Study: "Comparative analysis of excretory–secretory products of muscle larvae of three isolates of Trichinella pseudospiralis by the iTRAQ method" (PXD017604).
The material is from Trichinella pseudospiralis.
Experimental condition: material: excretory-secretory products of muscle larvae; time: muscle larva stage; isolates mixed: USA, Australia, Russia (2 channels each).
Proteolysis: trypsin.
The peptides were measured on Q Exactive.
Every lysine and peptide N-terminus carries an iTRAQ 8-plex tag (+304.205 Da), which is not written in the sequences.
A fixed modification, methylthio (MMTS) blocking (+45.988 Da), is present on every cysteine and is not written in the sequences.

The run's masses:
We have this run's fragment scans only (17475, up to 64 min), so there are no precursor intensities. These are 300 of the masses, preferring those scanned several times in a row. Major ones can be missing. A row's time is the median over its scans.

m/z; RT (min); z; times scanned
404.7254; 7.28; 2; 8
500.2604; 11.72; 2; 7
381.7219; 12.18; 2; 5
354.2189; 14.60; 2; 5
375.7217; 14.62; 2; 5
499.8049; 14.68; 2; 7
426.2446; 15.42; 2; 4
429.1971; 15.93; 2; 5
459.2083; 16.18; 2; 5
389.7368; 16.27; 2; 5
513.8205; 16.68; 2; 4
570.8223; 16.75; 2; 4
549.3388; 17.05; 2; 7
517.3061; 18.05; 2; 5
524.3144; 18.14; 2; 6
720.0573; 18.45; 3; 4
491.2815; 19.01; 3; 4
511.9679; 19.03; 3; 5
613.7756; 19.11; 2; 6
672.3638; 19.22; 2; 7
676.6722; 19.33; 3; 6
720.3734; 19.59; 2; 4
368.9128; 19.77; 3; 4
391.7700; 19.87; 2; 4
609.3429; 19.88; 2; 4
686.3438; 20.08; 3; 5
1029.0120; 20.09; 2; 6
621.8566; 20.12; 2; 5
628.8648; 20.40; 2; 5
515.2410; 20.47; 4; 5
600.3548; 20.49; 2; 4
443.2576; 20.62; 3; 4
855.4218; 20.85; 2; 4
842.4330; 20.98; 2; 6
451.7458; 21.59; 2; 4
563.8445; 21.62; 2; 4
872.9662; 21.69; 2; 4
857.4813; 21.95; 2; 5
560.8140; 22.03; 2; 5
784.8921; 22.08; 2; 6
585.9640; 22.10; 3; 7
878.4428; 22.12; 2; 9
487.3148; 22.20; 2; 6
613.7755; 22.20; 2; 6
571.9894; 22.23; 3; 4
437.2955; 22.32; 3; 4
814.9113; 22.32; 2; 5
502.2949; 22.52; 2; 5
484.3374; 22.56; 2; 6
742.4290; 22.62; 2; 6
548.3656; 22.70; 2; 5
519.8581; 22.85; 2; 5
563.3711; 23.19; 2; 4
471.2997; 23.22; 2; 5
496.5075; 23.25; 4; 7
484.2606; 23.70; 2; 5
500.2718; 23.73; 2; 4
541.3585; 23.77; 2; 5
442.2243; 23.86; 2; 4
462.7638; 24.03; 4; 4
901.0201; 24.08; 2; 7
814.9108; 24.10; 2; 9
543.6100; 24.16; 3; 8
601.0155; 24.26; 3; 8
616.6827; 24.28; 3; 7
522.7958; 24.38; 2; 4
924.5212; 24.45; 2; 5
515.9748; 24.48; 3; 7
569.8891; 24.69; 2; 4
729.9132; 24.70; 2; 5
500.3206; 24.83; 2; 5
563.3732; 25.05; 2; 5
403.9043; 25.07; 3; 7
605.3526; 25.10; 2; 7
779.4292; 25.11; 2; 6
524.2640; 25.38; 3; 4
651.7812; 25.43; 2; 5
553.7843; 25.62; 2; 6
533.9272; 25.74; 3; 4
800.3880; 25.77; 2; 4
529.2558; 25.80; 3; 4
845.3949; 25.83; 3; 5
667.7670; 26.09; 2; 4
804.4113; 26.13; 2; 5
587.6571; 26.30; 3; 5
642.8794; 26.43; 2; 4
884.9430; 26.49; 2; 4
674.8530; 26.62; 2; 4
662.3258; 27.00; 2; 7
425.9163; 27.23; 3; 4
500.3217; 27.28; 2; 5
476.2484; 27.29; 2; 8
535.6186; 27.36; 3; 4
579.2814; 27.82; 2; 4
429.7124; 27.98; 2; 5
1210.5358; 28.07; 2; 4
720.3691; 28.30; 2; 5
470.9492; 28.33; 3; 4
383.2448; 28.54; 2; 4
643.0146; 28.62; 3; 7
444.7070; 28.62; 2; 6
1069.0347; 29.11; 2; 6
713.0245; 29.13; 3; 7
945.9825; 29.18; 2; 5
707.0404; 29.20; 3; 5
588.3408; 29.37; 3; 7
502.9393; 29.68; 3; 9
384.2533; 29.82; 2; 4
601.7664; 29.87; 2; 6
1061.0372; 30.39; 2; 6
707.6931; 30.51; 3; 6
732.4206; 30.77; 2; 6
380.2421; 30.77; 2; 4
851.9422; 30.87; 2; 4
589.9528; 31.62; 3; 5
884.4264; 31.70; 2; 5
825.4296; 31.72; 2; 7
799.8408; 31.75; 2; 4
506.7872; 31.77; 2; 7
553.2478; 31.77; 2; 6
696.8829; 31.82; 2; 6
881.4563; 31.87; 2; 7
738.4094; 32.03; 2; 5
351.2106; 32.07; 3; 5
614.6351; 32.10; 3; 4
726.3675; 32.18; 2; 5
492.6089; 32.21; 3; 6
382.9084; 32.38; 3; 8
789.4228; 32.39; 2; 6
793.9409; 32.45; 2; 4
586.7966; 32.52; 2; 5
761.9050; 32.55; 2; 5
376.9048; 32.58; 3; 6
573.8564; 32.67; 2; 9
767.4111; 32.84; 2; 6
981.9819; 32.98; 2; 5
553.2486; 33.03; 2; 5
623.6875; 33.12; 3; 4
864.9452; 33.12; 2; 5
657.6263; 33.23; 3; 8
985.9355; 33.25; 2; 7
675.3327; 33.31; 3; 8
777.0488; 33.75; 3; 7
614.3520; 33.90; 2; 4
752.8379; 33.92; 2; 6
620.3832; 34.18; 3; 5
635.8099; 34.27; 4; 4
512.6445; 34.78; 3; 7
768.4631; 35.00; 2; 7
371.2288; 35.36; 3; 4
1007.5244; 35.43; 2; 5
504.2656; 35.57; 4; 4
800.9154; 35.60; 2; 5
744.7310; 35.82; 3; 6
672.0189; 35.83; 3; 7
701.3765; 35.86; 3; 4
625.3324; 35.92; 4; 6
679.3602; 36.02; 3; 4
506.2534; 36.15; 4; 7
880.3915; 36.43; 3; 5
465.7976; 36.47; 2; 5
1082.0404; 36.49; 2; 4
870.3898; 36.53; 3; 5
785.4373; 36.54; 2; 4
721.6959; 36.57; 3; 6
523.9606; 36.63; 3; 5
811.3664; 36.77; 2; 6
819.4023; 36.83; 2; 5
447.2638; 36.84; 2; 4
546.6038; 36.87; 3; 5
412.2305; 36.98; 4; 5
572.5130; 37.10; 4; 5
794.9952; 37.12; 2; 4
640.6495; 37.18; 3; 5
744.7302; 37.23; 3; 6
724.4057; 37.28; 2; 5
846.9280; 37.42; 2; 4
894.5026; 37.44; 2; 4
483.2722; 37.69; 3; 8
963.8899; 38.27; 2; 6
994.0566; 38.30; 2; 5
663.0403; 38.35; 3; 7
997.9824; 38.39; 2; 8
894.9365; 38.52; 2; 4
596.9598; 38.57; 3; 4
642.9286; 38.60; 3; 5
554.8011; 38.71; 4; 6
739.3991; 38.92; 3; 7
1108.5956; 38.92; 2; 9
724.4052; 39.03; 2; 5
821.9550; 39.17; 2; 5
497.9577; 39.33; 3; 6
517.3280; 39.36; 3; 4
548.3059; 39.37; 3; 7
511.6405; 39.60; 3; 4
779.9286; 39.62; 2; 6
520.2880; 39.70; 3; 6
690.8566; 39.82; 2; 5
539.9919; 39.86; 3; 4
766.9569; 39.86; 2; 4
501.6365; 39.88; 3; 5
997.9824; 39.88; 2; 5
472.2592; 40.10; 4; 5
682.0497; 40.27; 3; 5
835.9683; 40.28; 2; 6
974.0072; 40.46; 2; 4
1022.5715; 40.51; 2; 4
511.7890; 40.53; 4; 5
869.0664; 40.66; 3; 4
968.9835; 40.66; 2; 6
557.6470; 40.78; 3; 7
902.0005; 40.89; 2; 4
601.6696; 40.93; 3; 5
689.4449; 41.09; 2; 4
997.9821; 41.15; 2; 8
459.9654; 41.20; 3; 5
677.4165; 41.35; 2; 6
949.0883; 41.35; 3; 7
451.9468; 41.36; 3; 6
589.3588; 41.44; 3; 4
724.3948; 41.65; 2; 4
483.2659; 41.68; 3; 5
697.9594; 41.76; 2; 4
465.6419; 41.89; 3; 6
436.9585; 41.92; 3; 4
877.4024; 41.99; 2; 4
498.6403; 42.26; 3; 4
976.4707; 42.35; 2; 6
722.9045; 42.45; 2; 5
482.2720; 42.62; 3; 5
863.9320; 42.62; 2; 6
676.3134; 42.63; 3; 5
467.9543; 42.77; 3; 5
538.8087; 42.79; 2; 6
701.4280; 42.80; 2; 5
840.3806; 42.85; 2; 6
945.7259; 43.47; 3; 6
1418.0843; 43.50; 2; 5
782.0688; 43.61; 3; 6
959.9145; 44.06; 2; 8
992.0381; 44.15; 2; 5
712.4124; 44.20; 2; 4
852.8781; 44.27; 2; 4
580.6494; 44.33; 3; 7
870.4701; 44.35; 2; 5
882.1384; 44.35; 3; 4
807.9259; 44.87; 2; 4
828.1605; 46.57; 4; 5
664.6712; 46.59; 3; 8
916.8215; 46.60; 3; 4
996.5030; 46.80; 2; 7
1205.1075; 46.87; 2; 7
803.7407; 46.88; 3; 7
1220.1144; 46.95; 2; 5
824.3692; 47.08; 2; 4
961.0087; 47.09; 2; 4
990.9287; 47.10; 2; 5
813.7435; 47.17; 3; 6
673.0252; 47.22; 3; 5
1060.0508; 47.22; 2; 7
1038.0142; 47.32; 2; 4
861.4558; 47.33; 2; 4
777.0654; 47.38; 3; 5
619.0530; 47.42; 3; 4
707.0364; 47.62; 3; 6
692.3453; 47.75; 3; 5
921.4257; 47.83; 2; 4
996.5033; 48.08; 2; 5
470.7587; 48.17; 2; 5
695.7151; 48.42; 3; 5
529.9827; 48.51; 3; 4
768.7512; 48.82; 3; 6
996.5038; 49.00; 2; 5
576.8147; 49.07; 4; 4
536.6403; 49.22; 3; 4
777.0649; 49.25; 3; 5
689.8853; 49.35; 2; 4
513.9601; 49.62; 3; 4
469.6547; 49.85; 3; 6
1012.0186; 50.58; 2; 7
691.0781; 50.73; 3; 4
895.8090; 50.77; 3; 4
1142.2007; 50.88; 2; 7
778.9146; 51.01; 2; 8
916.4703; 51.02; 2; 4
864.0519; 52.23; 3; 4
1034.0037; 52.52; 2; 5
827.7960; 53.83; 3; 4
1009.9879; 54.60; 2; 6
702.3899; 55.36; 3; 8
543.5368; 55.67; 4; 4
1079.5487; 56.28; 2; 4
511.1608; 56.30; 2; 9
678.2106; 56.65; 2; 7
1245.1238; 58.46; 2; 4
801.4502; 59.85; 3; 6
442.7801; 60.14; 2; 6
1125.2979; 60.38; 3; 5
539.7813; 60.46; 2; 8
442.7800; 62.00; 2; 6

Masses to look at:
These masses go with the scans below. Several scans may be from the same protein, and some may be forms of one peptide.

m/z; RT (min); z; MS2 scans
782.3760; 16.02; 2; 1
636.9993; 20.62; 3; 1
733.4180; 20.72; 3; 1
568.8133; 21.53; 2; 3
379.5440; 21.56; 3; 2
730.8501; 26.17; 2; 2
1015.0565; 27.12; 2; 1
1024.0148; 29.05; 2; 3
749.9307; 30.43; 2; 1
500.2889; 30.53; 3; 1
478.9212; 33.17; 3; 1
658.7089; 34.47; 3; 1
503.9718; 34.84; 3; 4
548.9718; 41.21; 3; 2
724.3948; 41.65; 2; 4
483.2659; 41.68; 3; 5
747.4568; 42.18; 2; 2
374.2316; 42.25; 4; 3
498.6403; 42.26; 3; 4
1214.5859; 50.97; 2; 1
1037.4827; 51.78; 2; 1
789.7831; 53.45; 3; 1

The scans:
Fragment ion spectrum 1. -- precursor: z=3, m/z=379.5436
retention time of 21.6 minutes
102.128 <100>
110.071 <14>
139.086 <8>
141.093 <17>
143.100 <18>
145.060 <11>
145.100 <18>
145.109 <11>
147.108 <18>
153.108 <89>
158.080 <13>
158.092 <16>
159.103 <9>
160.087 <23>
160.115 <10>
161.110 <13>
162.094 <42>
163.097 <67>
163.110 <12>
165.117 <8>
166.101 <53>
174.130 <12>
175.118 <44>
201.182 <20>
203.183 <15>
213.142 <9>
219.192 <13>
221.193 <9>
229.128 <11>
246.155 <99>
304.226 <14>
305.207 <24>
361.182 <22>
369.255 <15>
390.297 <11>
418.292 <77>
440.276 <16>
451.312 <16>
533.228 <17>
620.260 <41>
Identified fragments:
158.092,y1-NH3+
175.118,y1+
229.128,y2-NH3+
246.155,y2+
361.182,y3+
390.297,a1+
418.292,b1+
533.228,y5+
620.260,y6+
Putative peptide: LVSGDDAR
Posterior probability: 99%

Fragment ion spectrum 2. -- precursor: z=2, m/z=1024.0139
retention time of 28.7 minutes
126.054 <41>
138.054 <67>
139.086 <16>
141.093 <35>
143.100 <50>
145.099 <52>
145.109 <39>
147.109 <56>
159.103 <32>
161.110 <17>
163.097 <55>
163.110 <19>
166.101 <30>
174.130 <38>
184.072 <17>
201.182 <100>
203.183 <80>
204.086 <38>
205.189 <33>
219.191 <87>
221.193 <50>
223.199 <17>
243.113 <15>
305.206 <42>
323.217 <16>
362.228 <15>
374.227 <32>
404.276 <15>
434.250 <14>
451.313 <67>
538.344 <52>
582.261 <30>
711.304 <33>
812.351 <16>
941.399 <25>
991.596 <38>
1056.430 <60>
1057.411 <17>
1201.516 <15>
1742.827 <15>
Identified fragments: -
Putative peptide: unassigned

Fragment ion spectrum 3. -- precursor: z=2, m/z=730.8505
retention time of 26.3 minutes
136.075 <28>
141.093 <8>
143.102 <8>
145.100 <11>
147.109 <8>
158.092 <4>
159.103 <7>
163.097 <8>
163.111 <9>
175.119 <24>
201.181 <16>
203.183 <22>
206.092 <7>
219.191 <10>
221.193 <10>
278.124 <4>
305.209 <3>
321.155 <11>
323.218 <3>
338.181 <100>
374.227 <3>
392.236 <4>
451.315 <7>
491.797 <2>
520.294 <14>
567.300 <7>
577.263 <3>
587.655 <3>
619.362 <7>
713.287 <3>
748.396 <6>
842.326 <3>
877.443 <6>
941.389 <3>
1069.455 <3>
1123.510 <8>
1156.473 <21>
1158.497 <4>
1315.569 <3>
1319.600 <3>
Identified fragments:
136.075,imm. Y
158.092,y1-NH3+
175.119,y1+
305.209,cleaved tag
321.155,y2-NH3+
338.181,y2+
392.236,b1+
520.294,b2+
619.362,b3+
713.287,y5+
748.396,b4+
842.326,y6+
877.443,b5+
941.389,y7+
1069.455,y8+
1123.510,b7+
Putative peptide: SQVEEMDYR
Posterior probability: 99%

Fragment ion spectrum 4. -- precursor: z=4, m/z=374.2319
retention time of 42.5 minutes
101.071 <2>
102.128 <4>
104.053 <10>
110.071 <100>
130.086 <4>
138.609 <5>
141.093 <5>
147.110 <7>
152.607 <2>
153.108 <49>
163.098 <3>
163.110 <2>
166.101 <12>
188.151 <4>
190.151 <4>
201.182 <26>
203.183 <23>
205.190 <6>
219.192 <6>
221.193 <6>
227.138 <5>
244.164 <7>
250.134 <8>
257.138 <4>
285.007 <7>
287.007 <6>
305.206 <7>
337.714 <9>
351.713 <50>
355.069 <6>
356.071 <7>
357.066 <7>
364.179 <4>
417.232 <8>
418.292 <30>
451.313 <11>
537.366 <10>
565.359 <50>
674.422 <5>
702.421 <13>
Identified fragments:
104.053,imm. M
110.071,imm. H
351.713,b3++
417.232,b4++
418.292,b1+
451.313,y1+
537.366,a2+
565.359,b2+
674.422,a3+
702.421,b3+
Putative peptide: LFHMLPK
Posterior probability: 95%

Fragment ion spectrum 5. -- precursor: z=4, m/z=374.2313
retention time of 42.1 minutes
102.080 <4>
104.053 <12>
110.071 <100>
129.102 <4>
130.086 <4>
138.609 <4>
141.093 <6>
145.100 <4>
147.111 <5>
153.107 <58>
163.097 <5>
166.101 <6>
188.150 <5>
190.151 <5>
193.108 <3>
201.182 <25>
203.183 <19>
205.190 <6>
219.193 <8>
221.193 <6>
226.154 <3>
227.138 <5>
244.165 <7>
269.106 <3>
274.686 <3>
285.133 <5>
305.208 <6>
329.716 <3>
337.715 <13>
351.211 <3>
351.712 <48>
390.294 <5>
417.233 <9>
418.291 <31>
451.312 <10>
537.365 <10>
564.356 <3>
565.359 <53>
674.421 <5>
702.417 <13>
The same precursor as scan 4 and at about the same time. Shared peaks include that scan's b1+, b2+, b3+, b3++, b4++ and y1+.
Identified fragments:
104.053,imm. M
110.071,imm. H
269.106,int(HM)
274.686,y2++
285.133,int(FH)
305.208,cleaved tag
351.712,b3++
390.294,a1+
417.233,b4++
418.291,b1+
451.312,y1+
537.365,a2+
565.359,b2+
674.421,a3+
702.417,b3+
Putative peptide: LFHMLPK
Posterior probability: 99%

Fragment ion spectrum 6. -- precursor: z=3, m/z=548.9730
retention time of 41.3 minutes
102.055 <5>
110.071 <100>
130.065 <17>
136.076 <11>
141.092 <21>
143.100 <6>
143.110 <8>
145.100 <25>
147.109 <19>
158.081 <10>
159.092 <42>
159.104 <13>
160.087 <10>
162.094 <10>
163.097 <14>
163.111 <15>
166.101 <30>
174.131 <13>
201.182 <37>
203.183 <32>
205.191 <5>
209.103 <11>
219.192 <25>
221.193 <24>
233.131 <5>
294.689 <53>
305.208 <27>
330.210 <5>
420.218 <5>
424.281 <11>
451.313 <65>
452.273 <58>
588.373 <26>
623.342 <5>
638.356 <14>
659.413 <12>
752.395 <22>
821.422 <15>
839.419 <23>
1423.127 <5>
Identified fragments:
110.071,imm. H
159.092,imm. W
209.103,int(AH)
294.689,y2++
305.208,cleaved tag
330.210,y3++
424.281,a1+
451.313,y1+
452.273,b1+
588.373,y2+
638.356,b2+
659.413,y3+
752.395,b3+
821.422,b4-H2O+
839.419,b4+
Putative peptide: FWNSFAHK
Posterior probability: 99%

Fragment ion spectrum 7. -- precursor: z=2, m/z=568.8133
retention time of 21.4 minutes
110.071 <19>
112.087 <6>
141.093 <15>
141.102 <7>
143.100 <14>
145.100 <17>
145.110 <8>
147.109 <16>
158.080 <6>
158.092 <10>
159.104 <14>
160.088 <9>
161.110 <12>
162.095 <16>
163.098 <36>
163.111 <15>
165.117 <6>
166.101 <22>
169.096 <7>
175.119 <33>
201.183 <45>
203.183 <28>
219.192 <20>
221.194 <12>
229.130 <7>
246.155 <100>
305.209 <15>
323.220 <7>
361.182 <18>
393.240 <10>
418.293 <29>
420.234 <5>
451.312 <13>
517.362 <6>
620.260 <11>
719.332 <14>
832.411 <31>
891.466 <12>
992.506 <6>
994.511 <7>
The same neutral mass as scan 1, at another charge and at about the same time. The peaks in common include that scan's b1+, y1+, y2+, y3+ and y6+.
Identified fragments:
112.087,imm. R-NH3
158.092,y1-NH3+
175.119,y1+
229.130,y2-NH3+
246.155,y2+
305.209,cleaved tag
361.182,y3+
418.293,b1+
517.362,b2+
620.260,y6+
719.332,y7+
891.466,b6+
Putative peptide: LVSGDDAR
Posterior probability: 99%

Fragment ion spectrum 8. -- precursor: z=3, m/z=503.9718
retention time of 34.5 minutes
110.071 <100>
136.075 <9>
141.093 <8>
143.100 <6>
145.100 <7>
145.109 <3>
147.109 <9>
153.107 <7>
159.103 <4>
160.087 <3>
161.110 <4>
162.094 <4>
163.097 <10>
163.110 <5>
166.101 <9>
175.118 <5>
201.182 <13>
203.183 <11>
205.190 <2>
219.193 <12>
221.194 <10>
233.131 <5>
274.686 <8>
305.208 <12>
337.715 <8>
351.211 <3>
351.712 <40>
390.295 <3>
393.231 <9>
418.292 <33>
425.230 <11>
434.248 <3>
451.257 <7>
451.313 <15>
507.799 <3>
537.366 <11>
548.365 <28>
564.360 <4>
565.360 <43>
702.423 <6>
Compared with scan 4, the neutral mass is about 16.00 Da heavier. Shared peaks include scan 4's b1+, b2+, b3+, b3++ and y1+. Moved by the same mass, divided by the ion's charge: scan 4's b4++ to 425.230.
Identified fragments:
110.071,imm. H
274.686,y2++
305.208,cleaved tag
351.712,b3++
390.295,a1+
418.292,b1+
425.230,b4++
451.313,y1+
537.366,a2+
548.365,y2+
565.360,b2+
702.423,b3+
Putative peptide: LFHM(ox)LPK
Posterior probability: 98%

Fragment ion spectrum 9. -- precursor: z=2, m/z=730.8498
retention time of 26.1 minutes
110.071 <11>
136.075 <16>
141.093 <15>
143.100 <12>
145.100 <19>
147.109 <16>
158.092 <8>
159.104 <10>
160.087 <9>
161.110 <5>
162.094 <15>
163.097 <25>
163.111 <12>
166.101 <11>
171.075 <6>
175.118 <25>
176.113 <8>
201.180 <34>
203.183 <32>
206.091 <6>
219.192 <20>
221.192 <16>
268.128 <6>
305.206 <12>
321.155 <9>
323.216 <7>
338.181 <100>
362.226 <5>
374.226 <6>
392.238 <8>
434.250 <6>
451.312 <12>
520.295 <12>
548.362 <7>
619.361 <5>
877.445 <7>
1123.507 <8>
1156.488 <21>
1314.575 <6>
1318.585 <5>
The same precursor as scan 3 and at about the same time. The peaks in common include scan 3's b1+, b2+, b3+, b5+, b7+, y1+ and y2+.
Identified fragments:
136.075,imm. Y
158.092,y1-NH3+
175.118,y1+
305.206,cleaved tag
321.155,y2-NH3+
338.181,y2+
392.238,b1+
520.295,b2+
619.361,b3+
877.445,b5+
1123.507,b7+
Putative peptide: SQVEEMDYR
Posterior probability: 99%

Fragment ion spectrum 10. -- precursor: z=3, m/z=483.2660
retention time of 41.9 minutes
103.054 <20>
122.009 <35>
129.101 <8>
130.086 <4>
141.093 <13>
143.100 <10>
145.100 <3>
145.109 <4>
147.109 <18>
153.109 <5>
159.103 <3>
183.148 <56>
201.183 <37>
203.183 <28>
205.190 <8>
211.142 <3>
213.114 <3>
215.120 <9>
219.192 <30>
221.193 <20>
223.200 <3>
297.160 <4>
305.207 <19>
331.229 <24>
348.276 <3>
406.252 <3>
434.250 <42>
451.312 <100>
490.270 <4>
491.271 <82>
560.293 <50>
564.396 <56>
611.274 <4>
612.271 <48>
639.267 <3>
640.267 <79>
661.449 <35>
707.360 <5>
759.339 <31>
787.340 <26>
Identified fragments:
183.148,int(PL-CO)
211.142,int(PL)
305.207,cleaved tag
331.229,y3++
406.252,a1+
434.250,b1+
451.312,y1+
491.271,b2+
564.396,y2+
612.271,a3+
640.267,b3+
661.449,y3+
759.339,a4+
787.340,b4+
Putative peptide: EGCFPLK
Posterior probability: 90%

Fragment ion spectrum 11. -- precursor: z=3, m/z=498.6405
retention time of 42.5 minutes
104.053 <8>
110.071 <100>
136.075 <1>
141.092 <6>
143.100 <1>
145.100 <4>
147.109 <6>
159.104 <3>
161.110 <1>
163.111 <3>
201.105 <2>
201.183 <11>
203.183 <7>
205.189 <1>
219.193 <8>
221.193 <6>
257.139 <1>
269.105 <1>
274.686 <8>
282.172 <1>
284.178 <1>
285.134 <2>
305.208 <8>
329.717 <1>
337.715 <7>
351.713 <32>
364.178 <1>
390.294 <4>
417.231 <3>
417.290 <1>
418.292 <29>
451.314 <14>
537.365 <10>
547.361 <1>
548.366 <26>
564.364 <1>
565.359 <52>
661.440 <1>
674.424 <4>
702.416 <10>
The same neutral mass as scan 4, at another charge and at about the same time. Recurring here: scan 4's b1+, b2+, b3+, b3++, b4++ and y1+.
Identified fragments:
104.053,imm. M
110.071,imm. H
257.139,int(FH-CO)
269.105,int(HM)
274.686,y2++
285.134,int(FH)
305.208,cleaved tag
351.713,b3++
390.294,a1+
417.231,b4++
418.292,b1+
451.314,y1+
537.365,a2+
548.366,y2+
565.359,b2+
674.424,a3+
702.416,b3+
Putative peptide: LFHMLPK
Posterior probability: 95%

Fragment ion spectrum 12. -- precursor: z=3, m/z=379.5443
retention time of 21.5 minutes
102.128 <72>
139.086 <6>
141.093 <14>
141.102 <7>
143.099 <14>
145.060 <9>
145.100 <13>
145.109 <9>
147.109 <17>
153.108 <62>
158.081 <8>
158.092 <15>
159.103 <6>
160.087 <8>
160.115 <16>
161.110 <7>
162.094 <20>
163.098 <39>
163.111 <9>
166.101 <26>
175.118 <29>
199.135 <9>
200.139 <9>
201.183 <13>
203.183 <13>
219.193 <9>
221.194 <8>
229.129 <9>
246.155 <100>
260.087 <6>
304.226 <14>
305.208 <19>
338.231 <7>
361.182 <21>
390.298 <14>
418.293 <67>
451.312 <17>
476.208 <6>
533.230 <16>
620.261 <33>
The same neutral mass as scan 7, in a different charge state and at about the same time. Recurring here: scan 7's b1+, y1+, y2+, y3+ and y6+.
Identified fragments:
158.092,y1-NH3+
175.118,y1+
229.129,y2-NH3+
246.155,y2+
260.087,int(SGD)
361.182,y3+
390.298,a1+
418.293,b1+
476.208,y4+
533.230,y5+
620.261,y6+
Putative peptide: LVSGDDAR
Posterior probability: 99%

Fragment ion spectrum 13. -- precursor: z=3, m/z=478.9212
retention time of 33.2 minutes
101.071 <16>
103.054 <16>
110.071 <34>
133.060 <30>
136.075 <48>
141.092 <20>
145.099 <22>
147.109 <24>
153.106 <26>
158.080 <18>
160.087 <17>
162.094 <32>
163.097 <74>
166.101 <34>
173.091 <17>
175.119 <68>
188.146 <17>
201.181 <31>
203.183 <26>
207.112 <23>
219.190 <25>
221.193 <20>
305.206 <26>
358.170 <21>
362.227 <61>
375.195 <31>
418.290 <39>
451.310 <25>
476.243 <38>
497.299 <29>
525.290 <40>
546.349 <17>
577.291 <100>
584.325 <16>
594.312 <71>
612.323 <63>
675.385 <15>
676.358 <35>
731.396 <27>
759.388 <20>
Identified fragments: -
Putative peptide: none found

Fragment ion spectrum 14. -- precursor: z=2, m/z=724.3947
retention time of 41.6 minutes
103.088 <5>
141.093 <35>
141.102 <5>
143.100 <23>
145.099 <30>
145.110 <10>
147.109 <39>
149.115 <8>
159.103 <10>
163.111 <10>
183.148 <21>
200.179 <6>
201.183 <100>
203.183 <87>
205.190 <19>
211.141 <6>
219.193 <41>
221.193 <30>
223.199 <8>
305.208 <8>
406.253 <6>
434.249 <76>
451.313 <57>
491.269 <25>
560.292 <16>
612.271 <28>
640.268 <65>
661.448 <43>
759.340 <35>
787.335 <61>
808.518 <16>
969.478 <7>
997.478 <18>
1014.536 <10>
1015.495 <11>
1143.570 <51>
Same neutral mass as scan 10, in a different charge state and at about the same time. The peaks in common include scan 10's b1+, b2+, b3+, b4+, y1+ and y3+.
Identified fragments:
305.208,cleaved tag
406.253,a1+
434.249,b1+
451.313,y1+
491.269,b2+
612.271,a3+
640.268,b3+
661.448,y3+
759.340,a4+
787.335,b4+
808.518,y4+
969.478,a6+
997.478,b6+
1014.536,y6+
Putative peptide: EGCFPLK
Posterior probability: 75%

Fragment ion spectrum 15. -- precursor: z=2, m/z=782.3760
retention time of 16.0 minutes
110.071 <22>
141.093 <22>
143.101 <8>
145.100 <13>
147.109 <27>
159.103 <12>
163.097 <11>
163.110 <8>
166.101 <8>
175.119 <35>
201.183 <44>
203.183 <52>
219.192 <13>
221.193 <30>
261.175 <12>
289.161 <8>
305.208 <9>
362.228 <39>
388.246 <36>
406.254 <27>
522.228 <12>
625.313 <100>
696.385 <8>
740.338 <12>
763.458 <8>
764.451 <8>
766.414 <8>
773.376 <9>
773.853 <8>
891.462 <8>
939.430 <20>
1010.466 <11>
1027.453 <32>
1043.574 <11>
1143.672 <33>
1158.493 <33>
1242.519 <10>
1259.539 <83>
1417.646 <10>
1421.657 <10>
Identified fragments:
110.071,imm. H
175.119,y1+
289.161,y2+
305.208,cleaved tag
406.254,b1+
625.313,y5+
740.338,y6+
773.376,precursor-H2O++
773.853,precursor-NH3++
939.430,b6+
1010.466,b7+
1027.453,y9+
1158.493,y10+
Putative peptide: TMSAEDAHQNR
Posterior probability: 99%

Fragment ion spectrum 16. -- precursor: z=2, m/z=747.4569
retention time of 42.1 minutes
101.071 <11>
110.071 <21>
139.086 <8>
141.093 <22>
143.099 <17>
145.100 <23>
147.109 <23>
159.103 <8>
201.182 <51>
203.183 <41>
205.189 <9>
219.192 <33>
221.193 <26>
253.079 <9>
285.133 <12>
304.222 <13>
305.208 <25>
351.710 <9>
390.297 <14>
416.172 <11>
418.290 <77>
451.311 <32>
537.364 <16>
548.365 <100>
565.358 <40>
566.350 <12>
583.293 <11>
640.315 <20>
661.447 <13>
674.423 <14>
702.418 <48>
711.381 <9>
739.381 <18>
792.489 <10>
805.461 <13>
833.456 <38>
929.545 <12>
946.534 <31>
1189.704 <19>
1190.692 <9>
Same neutral mass as scan 11, in a different charge state and at about the same time. The peaks in common include scan 11's b1+, b2+, b3+, y1+ and y2+.
Identified fragments:
110.071,imm. H
285.133,int(FH)
305.208,cleaved tag
390.297,a1+
416.172,int(FHM)
418.290,b1+
451.311,y1+
537.364,a2+
548.365,y2+
565.358,b2+
661.447,y3+
674.423,a3+
702.418,b3+
792.489,y4+
805.461,a4+
833.456,b4+
929.545,y5+
946.534,b5+
Putative peptide: LFHMLPK
Posterior probability: 99%

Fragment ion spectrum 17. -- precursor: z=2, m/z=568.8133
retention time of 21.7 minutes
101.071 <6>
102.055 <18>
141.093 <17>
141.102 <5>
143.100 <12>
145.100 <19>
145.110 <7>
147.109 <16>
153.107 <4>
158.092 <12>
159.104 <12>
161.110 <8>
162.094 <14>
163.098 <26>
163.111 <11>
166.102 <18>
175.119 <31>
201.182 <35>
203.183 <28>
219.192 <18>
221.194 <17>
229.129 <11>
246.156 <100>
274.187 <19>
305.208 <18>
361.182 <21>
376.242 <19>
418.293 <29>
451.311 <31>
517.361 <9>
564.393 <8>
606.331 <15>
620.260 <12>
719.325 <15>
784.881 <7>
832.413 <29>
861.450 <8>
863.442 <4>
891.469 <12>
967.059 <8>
Same precursor as scan 7 and at about the same time. Shared peaks include that scan's b1+, b2+, b6+, y1+, y2+, y3+, y6+ and y7+.
Identified fragments:
158.092,y1-NH3+
175.119,y1+
229.129,y2-NH3+
246.156,y2+
361.182,y3+
418.293,b1+
517.361,b2+
620.260,y6+
719.325,y7+
891.469,b6+
Putative peptide: LVSGDDAR
Posterior probability: 98%

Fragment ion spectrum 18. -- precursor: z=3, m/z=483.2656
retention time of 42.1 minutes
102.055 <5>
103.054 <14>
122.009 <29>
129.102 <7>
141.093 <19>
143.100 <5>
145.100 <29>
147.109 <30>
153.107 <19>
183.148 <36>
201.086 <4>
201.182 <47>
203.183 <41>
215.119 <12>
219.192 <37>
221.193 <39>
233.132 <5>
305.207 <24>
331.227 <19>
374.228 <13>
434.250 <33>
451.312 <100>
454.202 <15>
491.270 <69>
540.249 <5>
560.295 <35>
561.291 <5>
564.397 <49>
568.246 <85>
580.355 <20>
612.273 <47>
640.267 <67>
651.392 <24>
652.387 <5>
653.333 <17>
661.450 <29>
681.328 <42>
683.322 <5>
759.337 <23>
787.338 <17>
The same precursor as scan 10 and at about the same time. Shared peaks include scan 10's b1+, b2+, b3+, b4+, y1+, y2+, y3+ and y3++.
Identified fragments:
102.055,imm. E
305.207,cleaved tag
331.227,y3++
434.250,b1+
451.312,y1+
491.270,b2+
564.397,y2+
612.273,a3+
640.267,b3+
661.450,y3+
759.337,a4+
787.338,b4+
Putative peptide: EGCFPLK
Posterior probability: 90%

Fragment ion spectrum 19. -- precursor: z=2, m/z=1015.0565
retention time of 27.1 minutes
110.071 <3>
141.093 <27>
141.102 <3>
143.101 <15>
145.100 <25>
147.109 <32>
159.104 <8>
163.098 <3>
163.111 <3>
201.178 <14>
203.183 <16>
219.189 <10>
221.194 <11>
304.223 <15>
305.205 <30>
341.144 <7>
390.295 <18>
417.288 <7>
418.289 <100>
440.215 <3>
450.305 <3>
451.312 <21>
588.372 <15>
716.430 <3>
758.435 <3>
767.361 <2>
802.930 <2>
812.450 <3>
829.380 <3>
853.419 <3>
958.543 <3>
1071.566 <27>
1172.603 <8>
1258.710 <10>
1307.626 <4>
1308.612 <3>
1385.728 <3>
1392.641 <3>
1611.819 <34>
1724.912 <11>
Identified fragments: -
Putative peptide: unknown

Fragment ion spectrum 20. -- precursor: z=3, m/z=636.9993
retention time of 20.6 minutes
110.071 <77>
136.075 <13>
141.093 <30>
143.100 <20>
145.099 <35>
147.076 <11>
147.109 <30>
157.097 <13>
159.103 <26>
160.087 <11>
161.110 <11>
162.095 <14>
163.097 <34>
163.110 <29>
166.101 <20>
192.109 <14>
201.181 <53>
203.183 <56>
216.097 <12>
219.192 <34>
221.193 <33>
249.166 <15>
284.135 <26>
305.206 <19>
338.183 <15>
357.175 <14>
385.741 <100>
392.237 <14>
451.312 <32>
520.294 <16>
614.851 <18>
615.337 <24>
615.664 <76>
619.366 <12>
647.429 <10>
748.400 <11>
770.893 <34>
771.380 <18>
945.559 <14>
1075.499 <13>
Against scan 3, this peptide measures about 448.29 Da heavier. The peaks in common include scan 3's b1+, b2+, b3+ and b4+.
Identified fragments:
136.075,imm. Y
305.206,cleaved tag
385.741,y3++
392.237,b1+
451.312,y1+
520.294,b2+
615.664,precursor-CH4SO+++
619.366,b3+
748.400,b4+
1075.499,b7-CH4SO+
Putative peptide: SQVEEM(ox)DYRK
Posterior probability: 60%

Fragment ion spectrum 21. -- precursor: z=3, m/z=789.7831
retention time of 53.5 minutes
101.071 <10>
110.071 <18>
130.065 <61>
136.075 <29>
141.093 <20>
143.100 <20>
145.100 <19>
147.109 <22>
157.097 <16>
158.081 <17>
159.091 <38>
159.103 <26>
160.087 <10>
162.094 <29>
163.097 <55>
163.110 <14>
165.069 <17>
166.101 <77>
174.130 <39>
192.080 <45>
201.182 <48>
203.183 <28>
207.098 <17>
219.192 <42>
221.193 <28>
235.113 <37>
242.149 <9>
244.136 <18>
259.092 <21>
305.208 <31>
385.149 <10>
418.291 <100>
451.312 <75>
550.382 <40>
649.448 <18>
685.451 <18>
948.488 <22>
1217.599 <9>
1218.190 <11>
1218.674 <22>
Identified fragments:
101.071,imm. Q
159.091,imm. W
305.208,cleaved tag
418.291,b1+
451.312,y1+
550.382,y2+
649.448,y3+
685.451,b4+
948.488,b7+
1217.599,b9-H2O+
Putative peptide: LPGIGCGWTILQEVVK
Posterior probability: 90%

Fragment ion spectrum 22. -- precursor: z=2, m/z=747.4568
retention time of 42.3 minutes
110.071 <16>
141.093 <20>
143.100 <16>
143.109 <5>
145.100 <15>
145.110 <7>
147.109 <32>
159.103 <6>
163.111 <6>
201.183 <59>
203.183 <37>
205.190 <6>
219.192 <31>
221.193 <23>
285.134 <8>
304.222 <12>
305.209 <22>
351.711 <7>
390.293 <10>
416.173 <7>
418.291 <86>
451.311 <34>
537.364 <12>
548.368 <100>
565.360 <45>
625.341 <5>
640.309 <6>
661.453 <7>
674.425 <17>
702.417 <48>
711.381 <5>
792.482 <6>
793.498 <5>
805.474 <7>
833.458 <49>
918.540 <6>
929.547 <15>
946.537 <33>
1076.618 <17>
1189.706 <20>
Same precursor as scan 16 and at about the same time. The peaks in common include that scan's b3+, b4+, b5+, y1+, y2+, y3+, y4+ and y5+.
Identified fragments:
110.071,imm. H
285.134,int(FH)
305.209,cleaved tag
390.293,a1+
416.173,int(FHM)
418.291,b1+
451.311,y1+
537.364,a2+
548.368,y2+
565.360,b2+
661.453,y3+
674.425,a3+
702.417,b3+
792.482,y4+
833.458,b4+
918.540,a5+
929.547,y5+
946.537,b5+
1076.618,y6+
Putative peptide: LFHMLPK
Posterior probability: 99%

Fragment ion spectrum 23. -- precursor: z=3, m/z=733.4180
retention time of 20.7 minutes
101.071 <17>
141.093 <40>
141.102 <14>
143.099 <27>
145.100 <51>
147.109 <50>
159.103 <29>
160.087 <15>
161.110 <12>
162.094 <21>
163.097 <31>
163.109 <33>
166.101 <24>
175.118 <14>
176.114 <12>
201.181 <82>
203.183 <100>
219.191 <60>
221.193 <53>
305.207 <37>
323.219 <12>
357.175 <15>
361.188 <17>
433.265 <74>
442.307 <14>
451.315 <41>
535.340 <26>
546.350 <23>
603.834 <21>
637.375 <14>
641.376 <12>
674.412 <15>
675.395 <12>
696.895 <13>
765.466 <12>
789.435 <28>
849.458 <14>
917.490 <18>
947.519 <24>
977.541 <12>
Identified fragments:
101.071,imm. Q
357.175,int(LQD)
433.265,b1+
442.307,y2++
451.315,y1+
535.340,y4++
546.350,b2+
641.376,y6++
674.412,b3+
696.895,y7-NH3++
789.435,b4+
917.490,b5+
Putative peptide: QLQDQPDGEKK
Posterior probability: 99%

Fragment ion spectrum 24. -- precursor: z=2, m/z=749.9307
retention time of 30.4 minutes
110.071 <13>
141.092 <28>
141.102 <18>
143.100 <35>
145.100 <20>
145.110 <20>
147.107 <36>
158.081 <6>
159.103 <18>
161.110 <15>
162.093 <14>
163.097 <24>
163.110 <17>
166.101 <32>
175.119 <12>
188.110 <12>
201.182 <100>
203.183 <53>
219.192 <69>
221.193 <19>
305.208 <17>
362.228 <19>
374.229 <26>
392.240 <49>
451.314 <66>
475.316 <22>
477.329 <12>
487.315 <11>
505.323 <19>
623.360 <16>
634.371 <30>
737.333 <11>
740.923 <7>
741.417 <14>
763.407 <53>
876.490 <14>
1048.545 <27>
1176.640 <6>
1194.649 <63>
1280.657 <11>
Identified fragments:
305.208,cleaved tag
392.240,b1+
451.314,y1+
477.329,a2+
487.315,b2-H2O+
505.323,b2+
623.360,y3+
634.371,b3+
740.923,precursor-H2O++
741.417,precursor-NH3++
763.407,b4+
876.490,b5+
1048.545,b7+
Putative peptide: SLEEIGDK
Posterior probability: 99%

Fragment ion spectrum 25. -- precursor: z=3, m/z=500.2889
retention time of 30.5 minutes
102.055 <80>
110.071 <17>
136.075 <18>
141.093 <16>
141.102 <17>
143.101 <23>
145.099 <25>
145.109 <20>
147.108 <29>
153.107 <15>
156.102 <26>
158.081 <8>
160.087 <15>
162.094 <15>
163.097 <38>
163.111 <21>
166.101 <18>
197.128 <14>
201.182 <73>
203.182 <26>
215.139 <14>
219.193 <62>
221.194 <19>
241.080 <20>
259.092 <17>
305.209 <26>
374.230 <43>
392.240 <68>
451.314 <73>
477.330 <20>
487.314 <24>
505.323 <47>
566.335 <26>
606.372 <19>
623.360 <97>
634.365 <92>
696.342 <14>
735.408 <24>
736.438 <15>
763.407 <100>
Same neutral mass as scan 24, in a different charge state and at about the same time. Recurring here: scan 24's b1+, b2+, b3+, b4+, y1+ and y3+.
Identified fragments:
102.055,imm. E
241.080,int(EE-H2O)
259.092,int(EE)
305.209,cleaved tag
392.240,b1+
451.314,y1+
477.330,a2+
487.314,b2-H2O+
505.323,b2+
566.335,y2+
606.372,a3+
623.360,y3+
634.365,b3+
735.408,a4+
736.438,y4+
763.407,b4+
Putative peptide: SLEEIGDK
Posterior probability: 99%

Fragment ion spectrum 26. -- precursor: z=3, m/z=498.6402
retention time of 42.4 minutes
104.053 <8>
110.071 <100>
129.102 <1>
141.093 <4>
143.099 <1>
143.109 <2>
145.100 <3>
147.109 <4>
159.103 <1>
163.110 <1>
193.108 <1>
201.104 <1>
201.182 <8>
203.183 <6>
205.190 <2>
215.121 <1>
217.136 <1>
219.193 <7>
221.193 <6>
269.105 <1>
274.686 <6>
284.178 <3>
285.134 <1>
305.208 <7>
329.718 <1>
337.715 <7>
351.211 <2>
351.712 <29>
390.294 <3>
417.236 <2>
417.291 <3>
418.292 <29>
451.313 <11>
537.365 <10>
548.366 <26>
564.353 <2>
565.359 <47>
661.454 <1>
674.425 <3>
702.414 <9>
Same neutral mass as scan 4, in a different charge state and at about the same time. Shared peaks include scan 4's b1+, b2+, b3+, b3++, b4++ and y1+.
Identified fragments:
104.053,imm. M
110.071,imm. H
269.105,int(HM)
274.686,y2++
285.134,int(FH)
305.208,cleaved tag
351.712,b3++
390.294,a1+
417.236,b4++
418.292,b1+
451.313,y1+
537.365,a2+
548.366,y2+
565.359,b2+
661.454,y3+
674.425,a3+
702.414,b3+
Putative peptide: LFHMLPK
Posterior probability: 95%

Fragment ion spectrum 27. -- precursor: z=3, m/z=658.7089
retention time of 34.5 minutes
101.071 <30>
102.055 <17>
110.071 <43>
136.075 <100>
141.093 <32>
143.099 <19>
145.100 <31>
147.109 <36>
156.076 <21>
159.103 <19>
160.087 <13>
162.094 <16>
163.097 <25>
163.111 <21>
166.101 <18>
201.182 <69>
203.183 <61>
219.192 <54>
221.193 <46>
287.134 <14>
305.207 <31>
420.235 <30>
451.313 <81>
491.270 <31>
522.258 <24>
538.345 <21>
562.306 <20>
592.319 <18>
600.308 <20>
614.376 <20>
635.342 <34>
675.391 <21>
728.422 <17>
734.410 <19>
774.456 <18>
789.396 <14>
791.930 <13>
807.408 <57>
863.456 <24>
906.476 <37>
Identified fragments:
101.071,imm. Q
136.075,imm. Y
305.207,cleaved tag
420.235,b1+
451.313,y1+
491.270,b2+
592.319,b3+
614.376,y2+
728.422,y3+
789.396,b5-H2O+
807.408,b5+
906.476,b6+
Putative peptide: DATSQVVAGINYK
Posterior probability: 99%

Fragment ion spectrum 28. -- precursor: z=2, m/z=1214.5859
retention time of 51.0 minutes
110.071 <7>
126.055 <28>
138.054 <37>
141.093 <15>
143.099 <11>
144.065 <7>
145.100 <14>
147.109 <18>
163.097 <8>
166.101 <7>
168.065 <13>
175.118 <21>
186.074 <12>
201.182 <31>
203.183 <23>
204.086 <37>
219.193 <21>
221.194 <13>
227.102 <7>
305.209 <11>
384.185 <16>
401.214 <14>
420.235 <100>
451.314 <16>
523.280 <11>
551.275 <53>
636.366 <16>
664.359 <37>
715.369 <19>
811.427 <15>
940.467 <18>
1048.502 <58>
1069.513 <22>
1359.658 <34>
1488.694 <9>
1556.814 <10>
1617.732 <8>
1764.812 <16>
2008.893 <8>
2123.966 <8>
Identified fragments:
175.118,y1+
227.102,int(EP)
305.209,cleaved tag
384.185,y3-NH3+
401.214,y3+
420.235,b1+
523.280,a2+
551.275,b2+
636.366,a3+
664.359,b3+
715.369,y6+
811.427,b4+
940.467,b5+
1048.502,y9+
1069.513,b6+
1359.658,y12+
1488.694,y13+
1617.732,y14+
1764.812,y15+
2008.893,y17+
Putative peptide: DMIFEEPVDGFESNLPER
Posterior probability: 99%

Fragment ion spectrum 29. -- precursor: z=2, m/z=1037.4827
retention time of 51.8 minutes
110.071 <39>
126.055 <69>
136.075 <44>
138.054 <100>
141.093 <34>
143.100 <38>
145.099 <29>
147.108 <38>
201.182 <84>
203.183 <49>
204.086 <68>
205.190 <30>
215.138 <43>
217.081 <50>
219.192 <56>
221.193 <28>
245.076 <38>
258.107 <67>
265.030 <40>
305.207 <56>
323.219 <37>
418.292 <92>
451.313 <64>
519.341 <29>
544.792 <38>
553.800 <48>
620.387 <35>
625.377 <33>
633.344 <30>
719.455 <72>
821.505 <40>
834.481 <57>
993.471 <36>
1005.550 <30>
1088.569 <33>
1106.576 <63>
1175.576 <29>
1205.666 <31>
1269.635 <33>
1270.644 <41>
Identified fragments:
217.081,y2-H2O+
418.292,b1+
519.341,b2+
620.387,b3+
719.455,b4+
834.481,b5+
1005.550,b7+
1205.666,b9+
Putative peptide: LTTVN(deam)GNTVQEICDES
Posterior probability: 90%

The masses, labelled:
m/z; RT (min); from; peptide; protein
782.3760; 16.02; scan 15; TMSAEDAHQNR; Onchocystatin (A0A0V1JRV2)
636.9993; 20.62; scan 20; SQVEEM(ox)DYRK (uncertain); F-box domain-containing protein (A0A0V1F049), if the peptide is right
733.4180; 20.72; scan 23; QLQDQPDGEKK; Poly-cysteine and histidine-tailed protein (A0A0V1FLE4)
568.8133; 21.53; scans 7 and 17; LVSGDDAR; Onchocystatin (A0A0V1JRV2)
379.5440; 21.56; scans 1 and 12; LVSGDDAR; Onchocystatin (A0A0V1JRV2)
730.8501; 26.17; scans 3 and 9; SQVEEMDYR; F-box domain-containing protein (A0A0V1F049)
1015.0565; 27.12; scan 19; no label; -
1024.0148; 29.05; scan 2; no label; -
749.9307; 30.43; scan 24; SLEEIGDK; Poly-cysteine and histidine-tailed protein (A0A0V1FLE4)
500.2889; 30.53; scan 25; SLEEIGDK; Poly-cysteine and histidine-tailed protein (A0A0V1FLE4)
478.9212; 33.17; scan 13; no label; -
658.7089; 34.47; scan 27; DATSQVVAGINYK; Onchocystatin (A0A0V1JRV2)
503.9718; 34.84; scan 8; LFHM(ox)LPK; Poly-cysteine and histidine-tailed protein (A0A0V1FLE4)
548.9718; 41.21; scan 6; FWNSFAHK; Poly-cysteine and histidine-tailed protein (A0A0V1FLE4)
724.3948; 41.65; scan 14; EGCFPLK (uncertain); Poly-cysteine and histidine-tailed protein (A0A0V1FLE4), if the peptide is right
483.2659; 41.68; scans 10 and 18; EGCFPLK; Poly-cysteine and histidine-tailed protein (A0A0V1FLE4)
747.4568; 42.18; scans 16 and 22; LFHMLPK; Poly-cysteine and histidine-tailed protein (A0A0V1FLE4)
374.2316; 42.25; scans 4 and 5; LFHMLPK; Poly-cysteine and histidine-tailed protein (A0A0V1FLE4)
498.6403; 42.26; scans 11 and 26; LFHMLPK; Poly-cysteine and histidine-tailed protein (A0A0V1FLE4)
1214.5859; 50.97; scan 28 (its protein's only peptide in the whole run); DMIFEEPVDGFESNLPER; Ncam1 (rests on one peptide)
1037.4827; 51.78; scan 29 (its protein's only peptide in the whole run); LTTVN(deam)GNTVQEICDES; QDPR (rests on one peptide)
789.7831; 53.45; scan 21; LPGIGCGWTILQEVVK; Poly-cysteine and histidine-tailed protein (A0A0V1FLE4)

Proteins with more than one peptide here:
- Scans 1, 7, 12, 15, 17 and 27: 3 peptides of Onchocystatin (T4C_2626, A0A0V1JRV2). These scans cover residues 128-140, 154-164 and 167-174 of its 207 residues.
- Scans 4, 5, 6, 8, 10, 11, 16, 18, 21, 22, 23, 24, 25 and 26: 6 peptides of Poly-cysteine and histidine-tailed protein (T4D_5108, A0A0V1FLE4). These scans cover residues 179-194, 213-219, 322-328, 365-372, 429-436 and 438-448 of its 483 residues. Scan 14 may belong here too.